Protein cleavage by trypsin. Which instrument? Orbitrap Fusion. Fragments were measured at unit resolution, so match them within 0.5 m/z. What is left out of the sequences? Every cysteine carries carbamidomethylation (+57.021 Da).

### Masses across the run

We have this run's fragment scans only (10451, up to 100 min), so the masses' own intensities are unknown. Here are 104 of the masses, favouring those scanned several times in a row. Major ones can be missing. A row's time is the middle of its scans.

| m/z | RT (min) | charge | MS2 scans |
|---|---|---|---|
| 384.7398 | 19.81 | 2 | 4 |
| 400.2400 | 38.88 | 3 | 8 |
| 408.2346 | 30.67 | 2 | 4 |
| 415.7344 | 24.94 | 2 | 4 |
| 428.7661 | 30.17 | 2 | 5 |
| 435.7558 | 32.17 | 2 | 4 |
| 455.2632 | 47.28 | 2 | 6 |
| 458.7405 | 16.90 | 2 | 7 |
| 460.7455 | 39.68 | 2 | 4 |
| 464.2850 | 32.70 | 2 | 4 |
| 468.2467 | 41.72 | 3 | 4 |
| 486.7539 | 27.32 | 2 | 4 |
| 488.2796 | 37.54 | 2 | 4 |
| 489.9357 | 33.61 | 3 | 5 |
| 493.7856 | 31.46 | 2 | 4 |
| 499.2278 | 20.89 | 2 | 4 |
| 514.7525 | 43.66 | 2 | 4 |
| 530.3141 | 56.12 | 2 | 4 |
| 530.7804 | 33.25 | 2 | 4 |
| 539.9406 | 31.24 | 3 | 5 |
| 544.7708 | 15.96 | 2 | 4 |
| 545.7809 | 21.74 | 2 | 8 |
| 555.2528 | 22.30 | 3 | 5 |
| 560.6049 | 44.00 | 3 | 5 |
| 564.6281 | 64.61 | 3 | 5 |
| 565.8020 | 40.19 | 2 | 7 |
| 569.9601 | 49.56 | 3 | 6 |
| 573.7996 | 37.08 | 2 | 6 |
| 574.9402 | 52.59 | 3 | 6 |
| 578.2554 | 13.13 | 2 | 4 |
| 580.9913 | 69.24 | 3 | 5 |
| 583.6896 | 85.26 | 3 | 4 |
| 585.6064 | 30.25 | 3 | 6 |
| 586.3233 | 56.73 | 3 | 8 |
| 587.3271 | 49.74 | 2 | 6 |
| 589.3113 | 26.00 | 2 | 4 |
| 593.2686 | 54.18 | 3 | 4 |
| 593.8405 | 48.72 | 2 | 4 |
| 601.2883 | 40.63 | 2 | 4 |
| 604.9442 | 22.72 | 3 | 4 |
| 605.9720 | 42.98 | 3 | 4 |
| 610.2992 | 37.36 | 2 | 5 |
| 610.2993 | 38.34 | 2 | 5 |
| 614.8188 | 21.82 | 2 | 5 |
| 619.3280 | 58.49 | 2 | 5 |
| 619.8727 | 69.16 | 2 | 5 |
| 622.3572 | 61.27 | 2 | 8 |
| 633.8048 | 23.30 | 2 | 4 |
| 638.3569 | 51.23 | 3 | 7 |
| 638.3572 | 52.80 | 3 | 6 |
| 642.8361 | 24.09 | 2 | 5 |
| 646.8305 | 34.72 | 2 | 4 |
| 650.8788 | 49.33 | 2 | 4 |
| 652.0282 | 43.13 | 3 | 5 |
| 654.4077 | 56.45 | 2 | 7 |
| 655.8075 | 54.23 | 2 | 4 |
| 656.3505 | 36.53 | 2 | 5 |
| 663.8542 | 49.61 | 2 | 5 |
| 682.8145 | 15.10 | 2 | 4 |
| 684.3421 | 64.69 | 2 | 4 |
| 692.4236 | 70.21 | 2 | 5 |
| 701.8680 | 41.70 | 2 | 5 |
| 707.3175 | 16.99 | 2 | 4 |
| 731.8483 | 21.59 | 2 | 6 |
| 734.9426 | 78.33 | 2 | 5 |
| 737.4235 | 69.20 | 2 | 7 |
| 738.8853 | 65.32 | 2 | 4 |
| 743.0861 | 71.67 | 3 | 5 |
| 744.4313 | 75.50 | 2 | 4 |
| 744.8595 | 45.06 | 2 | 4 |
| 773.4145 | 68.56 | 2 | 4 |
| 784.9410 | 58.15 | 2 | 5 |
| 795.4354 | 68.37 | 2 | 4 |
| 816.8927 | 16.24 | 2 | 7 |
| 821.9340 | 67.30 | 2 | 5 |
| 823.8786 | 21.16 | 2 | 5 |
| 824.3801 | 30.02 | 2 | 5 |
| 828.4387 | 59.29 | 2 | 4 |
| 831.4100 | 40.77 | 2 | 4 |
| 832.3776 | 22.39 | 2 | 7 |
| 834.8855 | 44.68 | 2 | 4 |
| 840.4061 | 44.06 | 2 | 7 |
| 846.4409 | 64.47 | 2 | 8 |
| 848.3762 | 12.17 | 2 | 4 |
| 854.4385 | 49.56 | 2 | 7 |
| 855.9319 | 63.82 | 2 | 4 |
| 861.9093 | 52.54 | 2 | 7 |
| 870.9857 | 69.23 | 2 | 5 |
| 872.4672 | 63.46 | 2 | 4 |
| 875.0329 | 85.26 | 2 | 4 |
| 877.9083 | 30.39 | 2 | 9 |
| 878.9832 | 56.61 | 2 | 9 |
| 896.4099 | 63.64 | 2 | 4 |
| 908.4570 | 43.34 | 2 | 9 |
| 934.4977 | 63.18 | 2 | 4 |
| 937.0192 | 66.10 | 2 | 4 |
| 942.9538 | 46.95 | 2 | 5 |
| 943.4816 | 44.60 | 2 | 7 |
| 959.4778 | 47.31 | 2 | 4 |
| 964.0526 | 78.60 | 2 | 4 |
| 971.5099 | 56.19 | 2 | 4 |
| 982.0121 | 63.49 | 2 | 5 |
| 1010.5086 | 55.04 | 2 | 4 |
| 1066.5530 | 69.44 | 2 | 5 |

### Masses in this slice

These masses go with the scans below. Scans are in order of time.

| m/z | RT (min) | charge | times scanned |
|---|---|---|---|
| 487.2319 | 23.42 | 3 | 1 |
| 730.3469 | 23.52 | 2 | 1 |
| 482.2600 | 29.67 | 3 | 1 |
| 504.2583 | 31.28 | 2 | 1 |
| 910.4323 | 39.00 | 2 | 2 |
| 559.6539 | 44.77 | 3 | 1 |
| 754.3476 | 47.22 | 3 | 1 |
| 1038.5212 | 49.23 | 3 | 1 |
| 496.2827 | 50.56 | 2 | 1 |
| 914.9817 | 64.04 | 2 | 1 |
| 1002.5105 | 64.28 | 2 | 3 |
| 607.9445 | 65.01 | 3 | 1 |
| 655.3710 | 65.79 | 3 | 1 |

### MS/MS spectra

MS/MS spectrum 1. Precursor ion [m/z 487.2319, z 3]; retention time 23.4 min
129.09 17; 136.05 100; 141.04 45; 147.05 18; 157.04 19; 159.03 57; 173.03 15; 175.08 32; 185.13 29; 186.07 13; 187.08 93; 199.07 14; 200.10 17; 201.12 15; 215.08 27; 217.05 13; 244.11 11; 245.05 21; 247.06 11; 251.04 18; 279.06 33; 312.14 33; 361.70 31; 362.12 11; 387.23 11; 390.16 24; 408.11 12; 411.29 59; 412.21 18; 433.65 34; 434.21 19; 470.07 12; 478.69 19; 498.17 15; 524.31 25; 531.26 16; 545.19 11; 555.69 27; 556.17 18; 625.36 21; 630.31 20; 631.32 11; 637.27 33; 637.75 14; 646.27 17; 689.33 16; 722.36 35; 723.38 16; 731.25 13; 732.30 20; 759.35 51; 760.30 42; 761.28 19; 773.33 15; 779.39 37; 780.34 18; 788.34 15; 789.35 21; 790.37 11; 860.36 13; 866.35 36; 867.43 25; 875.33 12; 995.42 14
Top candidate: GEYDESGPTIVHR
Confidence: 0.99
Fragment assignments:
ion	m/z
imm Y	136.05
y1-H2O or y2++	157.04
a2	159.03
y1	175.08
b2	187.08
y2	312.14
y6++	361.70
y7++	390.16
y3	411.29
y3 13C	412.21
y8++	433.65
y9++	498.17
y4	524.31
y10++	555.69
y5	625.36
y11++	637.27
y6	722.36
y6 13C	723.38
y7	779.39
y7 13C	780.34
y8	866.35
y8 13C	867.43
y9	995.42

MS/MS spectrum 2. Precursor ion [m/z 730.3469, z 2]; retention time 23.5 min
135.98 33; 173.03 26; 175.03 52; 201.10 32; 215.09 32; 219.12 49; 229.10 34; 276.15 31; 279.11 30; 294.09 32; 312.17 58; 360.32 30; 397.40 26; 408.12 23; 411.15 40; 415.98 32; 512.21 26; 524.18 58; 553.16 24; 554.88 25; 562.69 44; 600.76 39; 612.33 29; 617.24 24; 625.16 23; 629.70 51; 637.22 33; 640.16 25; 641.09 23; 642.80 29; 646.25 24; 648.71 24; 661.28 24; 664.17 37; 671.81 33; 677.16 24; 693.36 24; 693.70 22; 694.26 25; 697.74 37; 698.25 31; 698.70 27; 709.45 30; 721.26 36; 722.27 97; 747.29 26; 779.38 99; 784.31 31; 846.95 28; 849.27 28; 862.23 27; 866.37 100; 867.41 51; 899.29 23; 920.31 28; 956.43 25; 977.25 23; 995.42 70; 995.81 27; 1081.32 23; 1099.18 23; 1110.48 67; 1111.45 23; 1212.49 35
The same neutral mass as scan 1, at another charge and at about the same time. Recurring here: scan 1's y3, y4, y5, y6, y7, y8, y9 and y11++.
Top candidate: GEYDESGPTIVHR
Confidence: 0.99
Fragment assignments:
ion	m/z
imm Y	135.98
y1	175.03
y2-H2O	294.09
y2	312.17
y3	411.15
y4	524.18
y5	625.16
y11++	637.22
precursor-H2O++	721.26
y6	722.27
y7	779.38
y8	866.37
y8 13C	867.41
y9	995.42
y10	1110.48
y10 13C	1111.45

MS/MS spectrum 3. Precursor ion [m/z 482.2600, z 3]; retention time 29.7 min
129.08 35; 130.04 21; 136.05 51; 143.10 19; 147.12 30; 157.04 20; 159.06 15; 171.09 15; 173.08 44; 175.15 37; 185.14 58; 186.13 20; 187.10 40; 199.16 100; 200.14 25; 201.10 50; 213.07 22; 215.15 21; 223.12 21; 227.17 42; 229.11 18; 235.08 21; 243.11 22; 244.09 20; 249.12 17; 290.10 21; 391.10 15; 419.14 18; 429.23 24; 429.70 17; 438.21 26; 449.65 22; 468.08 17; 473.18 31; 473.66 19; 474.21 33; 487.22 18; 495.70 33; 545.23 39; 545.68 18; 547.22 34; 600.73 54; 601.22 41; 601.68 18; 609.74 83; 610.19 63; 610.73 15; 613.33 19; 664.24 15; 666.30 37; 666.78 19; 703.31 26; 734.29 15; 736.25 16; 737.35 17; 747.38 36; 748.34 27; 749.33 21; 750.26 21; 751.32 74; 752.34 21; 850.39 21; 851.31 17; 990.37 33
Top candidate: IIEVDQSLKEDR
Confidence: 0.99
Fragment assignments:
ion	m/z
y1-H2O	157.04
y1	175.15
a2	199.16
b2	227.17
y2	290.10
y3	419.14
y7-H2O++	429.23
y7++	438.21
b8++	449.65
y8++	495.70
y9++	545.23
y4	547.22
y10++	609.74
y11++	666.30
y6	747.38
y8	990.37

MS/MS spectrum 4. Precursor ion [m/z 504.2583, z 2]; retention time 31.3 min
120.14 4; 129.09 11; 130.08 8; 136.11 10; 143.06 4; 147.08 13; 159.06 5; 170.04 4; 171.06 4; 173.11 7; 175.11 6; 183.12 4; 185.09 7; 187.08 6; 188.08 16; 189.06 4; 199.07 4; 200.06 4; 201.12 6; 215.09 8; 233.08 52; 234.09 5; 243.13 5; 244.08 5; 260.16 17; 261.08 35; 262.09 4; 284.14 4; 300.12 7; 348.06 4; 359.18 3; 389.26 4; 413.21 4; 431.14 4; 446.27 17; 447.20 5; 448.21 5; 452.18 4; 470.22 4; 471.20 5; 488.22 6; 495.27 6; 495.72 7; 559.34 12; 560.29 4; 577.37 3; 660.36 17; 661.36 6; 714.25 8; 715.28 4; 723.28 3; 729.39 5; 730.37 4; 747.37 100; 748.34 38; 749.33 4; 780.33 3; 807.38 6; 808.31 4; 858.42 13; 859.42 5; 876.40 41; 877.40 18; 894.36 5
Top candidate: EMSVVDSLK
Confidence: 0.35
Not ruled out: MTDELASLK - 0.25; MESVVDSLK - 0.20
Fragment assignments for the first candidate:
ion	m/z
y1-H2O	129.09
y1	147.08
a2	233.08
y2	260.16
b2	261.08
b3	348.06
b4	447.20
precursor-H2O++	495.27
y6	660.36
y7-H2O	729.39
y7	747.37

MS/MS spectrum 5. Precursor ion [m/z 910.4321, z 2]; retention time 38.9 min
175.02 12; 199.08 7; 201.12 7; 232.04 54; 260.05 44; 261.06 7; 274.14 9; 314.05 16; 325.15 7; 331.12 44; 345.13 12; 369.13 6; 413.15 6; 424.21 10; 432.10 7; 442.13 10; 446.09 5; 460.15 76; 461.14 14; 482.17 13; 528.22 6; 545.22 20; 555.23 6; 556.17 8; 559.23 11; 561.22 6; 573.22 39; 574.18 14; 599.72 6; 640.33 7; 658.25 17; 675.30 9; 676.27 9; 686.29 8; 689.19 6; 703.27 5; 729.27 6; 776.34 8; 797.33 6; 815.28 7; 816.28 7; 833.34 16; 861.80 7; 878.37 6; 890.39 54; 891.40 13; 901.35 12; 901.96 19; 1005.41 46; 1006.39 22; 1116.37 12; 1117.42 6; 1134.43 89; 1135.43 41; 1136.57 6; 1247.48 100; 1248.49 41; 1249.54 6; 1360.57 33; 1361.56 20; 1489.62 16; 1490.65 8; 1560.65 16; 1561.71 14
Top candidate: [Gln->pyro-Glu]-QM[Oxidation]NSIMVRATEGGDGVR
Confidence: 0.80
Fragment assignments:
ion	m/z
y1	175.02
y2	274.14
y3-NH3	314.05
y3	331.12
a3	345.13
a4	432.10
b4-H2O	442.13
y4	446.09
b4	460.15
b4 13C	461.14
a5	545.22
b5-H2O	555.23
b5-NH3	556.17
y11++	559.23
b5	573.22
b5 13C	574.18
b6-H2O	686.29
y7	689.19
precursor-H2O++	901.35
y11	1116.37
y11 13C	1117.42
y12	1247.48
y12 13C	1248.49
y13	1360.57
y13 13C	1361.56
b14	1489.62
b14 13C	1490.65
y15	1561.71

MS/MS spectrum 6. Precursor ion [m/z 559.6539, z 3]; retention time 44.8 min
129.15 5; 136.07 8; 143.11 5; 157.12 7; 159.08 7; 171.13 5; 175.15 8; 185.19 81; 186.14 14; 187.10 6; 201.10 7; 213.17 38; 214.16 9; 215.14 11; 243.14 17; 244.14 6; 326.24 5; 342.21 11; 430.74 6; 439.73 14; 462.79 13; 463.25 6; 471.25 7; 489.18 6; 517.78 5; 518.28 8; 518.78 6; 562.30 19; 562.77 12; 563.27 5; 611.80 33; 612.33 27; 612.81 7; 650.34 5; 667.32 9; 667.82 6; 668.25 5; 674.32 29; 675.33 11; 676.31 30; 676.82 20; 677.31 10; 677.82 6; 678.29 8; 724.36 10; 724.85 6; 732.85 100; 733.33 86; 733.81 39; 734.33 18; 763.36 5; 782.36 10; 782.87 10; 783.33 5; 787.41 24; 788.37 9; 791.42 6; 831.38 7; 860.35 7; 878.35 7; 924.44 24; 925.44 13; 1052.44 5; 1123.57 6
Top candidate: LVLEVAQHLGQNTVR
Confidence: 0.99
Fragment assignments:
ion	m/z
y1-H2O	157.12
y1	175.15
a2	185.19
b2	213.17
b3	326.24
y8++	462.79
y4-H2O	471.25
y9-H2O++	517.78
y10++	562.30
y11++	611.80
y12-H2O++	667.32
y6	674.32
y6 13C	675.33
y12++	676.31
y13-NH3++ or y13-H2O++	724.36
y13++	732.85
y14++	782.87
y7	787.41
y7 13C	788.37
y8	924.44
y8 13C	925.44
y9	1052.44
y10	1123.57

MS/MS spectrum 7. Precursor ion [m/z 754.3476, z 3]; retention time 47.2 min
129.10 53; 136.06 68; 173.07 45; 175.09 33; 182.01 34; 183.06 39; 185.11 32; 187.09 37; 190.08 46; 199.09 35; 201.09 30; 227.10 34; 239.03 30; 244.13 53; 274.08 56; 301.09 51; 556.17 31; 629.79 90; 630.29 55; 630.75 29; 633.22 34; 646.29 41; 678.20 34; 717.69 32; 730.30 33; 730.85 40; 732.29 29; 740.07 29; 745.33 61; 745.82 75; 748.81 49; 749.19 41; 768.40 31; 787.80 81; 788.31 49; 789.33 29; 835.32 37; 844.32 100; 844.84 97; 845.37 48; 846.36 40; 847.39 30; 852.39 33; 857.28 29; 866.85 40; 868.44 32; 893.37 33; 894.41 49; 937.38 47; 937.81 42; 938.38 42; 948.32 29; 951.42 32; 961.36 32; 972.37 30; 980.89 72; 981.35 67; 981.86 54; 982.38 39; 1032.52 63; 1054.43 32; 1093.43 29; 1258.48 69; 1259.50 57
Top candidate: DGQSWLDSNPEADAEEIKEK
Confidence: 0.99
Fragment assignments:
ion	m/z
y1-H2O	129.10
b2	173.07
b3	301.09
y11++	629.79
y5	646.29
y13++	730.30
y14++	787.80
y15++	844.32
y16++	937.38
y8	961.36
y17++	980.89
y9	1032.52
y11	1258.48
y11 13C	1259.50

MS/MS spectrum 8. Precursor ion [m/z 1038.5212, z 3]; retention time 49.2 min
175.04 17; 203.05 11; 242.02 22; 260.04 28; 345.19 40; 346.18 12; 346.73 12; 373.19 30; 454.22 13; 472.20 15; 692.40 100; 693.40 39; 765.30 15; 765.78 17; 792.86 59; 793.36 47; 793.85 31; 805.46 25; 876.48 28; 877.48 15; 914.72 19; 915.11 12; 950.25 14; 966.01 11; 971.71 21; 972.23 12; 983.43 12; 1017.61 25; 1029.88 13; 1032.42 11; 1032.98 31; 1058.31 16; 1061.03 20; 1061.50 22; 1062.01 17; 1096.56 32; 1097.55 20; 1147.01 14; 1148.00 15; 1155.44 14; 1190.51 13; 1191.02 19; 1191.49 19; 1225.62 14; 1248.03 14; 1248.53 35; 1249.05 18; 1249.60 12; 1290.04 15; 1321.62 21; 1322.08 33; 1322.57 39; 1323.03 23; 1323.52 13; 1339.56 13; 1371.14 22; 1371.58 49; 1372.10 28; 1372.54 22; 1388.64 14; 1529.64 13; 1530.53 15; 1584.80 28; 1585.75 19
Top candidate: unassigned

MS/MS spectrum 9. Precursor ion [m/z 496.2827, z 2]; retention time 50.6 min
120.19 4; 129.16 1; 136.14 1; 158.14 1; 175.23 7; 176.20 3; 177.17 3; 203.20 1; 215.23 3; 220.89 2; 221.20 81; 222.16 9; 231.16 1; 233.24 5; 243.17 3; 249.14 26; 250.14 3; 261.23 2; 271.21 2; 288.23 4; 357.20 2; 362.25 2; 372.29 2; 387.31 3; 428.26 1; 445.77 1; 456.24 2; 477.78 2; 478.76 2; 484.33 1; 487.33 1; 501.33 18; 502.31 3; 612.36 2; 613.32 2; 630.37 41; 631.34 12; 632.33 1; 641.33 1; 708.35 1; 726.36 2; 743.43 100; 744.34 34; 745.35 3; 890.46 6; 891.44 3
Top candidate: TFLENVLR
Confidence: 0.99
Fragment assignments:
ion	m/z
imm F	120.19
y1	175.23
a2	221.20
b2	249.14
y2	288.23
b3	362.25
y3	387.31
y4	501.33
y4 13C	502.31
y5-H2O	612.36
y5	630.37
y5 13C	631.34
y6	743.43
y6 13C	744.34
y7	890.46
y7 13C	891.44

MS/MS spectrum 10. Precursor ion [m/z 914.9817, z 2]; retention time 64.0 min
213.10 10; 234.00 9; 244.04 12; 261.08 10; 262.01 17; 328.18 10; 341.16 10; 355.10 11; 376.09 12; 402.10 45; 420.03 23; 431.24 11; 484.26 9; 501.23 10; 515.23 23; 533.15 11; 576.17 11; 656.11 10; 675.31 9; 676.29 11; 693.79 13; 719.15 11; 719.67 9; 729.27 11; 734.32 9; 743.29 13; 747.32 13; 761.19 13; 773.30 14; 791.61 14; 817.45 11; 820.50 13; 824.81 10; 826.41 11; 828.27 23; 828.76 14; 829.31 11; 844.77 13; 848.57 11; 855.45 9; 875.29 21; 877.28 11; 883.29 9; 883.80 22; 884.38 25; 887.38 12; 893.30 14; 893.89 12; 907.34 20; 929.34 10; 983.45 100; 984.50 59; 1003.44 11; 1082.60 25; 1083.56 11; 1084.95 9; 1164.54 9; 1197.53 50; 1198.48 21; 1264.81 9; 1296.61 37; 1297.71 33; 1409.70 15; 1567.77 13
Top candidate: CTGTIVDVPIGEELLGR
Confidence: 0.90
Fragment assignments:
ion	m/z
a2	234.00
b2-H2O	244.04
b2	262.01
y3-NH3	328.18
b4-H2O	402.10
b4	420.03
b5	533.15
a7	719.15
b7-H2O	729.27
b7	747.32
y7	773.30
b8-H2O	828.27
y9	983.45
y9 13C	984.50
y10	1082.60
y10 13C	1083.56
y11	1197.53
y11 13C	1198.48
y12	1296.61
y12 13C	1297.71
y13	1409.70
y15	1567.77

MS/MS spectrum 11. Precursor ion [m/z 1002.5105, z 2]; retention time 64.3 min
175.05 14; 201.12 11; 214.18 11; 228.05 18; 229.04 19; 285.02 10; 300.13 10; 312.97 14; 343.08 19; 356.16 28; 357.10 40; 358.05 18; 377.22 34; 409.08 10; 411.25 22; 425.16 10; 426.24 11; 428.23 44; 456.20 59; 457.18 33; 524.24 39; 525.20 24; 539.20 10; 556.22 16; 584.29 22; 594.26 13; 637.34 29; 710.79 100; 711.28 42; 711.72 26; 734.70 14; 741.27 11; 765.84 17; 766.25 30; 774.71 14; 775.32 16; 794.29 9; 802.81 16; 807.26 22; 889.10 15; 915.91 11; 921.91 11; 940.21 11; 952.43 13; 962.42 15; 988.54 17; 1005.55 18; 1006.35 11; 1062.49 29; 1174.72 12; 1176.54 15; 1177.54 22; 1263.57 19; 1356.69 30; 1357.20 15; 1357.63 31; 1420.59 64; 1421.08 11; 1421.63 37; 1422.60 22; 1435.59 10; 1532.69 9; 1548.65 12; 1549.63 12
Top candidate: GIEGVQAYAVEAESPSQLR
Confidence: 0.65
Fragment assignments:
ion	m/z
y1	175.05
b3	300.13
b4	357.10
a5	428.23
b5	456.20
a6	556.22
b6	584.29
b7-H2O	637.34
y13++	710.79
b10	988.54
y13	1420.59
y14	1548.65
y14 13C	1549.63

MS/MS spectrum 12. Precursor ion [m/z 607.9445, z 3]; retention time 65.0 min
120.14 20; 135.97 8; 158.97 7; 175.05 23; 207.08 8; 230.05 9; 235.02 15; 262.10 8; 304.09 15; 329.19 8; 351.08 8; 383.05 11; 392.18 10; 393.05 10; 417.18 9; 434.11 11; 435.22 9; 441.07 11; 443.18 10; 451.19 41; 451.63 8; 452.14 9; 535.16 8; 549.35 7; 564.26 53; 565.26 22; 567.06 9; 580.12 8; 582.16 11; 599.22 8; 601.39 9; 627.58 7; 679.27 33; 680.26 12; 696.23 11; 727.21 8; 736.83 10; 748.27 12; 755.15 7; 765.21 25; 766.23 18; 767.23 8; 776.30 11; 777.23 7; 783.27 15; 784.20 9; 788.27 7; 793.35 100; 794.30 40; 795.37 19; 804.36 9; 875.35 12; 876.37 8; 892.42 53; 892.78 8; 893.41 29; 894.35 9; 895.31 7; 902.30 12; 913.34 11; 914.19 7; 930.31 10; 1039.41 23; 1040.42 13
Top candidate: SM[Oxidation]SIM[Oxidation]NSFINDVFER
Confidence: 0.99
Fragment assignments:
ion	m/z
imm F	120.14
y1	175.05
a2	207.08
b2	235.02
y2	304.09
b7++	392.18
b4-H2O	417.18
y3	451.19
y9++	564.26
b5	582.16
b6-NH3	679.27
b6-NH3 13C	680.26
b6	696.23
b7-H2O	765.21
b7	783.27
b7 13C	784.20
y7-NH3	875.35
y7-NH3 13C	876.37
y7	892.42
b8	930.31
y8	1039.41
y8 13C	1040.42

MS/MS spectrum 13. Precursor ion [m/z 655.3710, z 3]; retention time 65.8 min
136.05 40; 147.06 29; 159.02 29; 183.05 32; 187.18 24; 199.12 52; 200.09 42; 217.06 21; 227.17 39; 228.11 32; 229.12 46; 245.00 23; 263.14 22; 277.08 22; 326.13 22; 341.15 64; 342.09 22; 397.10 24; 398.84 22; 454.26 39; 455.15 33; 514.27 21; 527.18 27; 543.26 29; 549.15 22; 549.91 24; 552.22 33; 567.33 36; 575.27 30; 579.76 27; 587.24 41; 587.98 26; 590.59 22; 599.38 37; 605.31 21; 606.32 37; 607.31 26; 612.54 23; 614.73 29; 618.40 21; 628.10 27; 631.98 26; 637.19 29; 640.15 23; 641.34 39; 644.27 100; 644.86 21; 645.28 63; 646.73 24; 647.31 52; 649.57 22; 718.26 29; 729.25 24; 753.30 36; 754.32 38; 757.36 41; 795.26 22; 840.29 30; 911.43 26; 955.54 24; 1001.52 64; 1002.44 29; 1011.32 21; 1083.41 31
Top candidate: IINIIGEPIDELGPIETK
Confidence: 0.99
Fragment assignments:
ion	m/z
y1	147.06
a2	199.12
b2	227.17
b3	341.15
b4	454.26
b5	567.33
y5	587.24
y11++	606.32
y6	644.27
precursor-H2O+++	649.57
b7	753.30
y7	757.36
y9	1001.52
y9 13C	1002.44

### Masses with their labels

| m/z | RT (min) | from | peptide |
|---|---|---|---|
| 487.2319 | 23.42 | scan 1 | GEYDESGPTIVHR |
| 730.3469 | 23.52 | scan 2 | GEYDESGPTIVHR |
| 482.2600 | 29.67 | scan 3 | IIEVDQSLKEDR |
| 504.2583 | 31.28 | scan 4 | EMSVVDSLK (only a guess) |
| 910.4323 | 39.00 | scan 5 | [Gln->pyro-Glu]-QM[Oxidation]NSIMVRATEGGDGVR (uncertain) |
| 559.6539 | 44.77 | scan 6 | LVLEVAQHLGQNTVR |
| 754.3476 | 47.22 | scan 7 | DGQSWLDSNPEADAEEIKEK |
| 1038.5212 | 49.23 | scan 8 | unknown |
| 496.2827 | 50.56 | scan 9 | TFLENVLR |
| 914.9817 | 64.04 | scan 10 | CTGTIVDVPIGEELLGR |
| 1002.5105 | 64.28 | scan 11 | GIEGVQAYAVEAESPSQLR (uncertain) |
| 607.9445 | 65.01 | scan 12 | SM[Oxidation]SIM[Oxidation]NSFINDVFER |
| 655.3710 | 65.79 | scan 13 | IINIIGEPIDELGPIETK |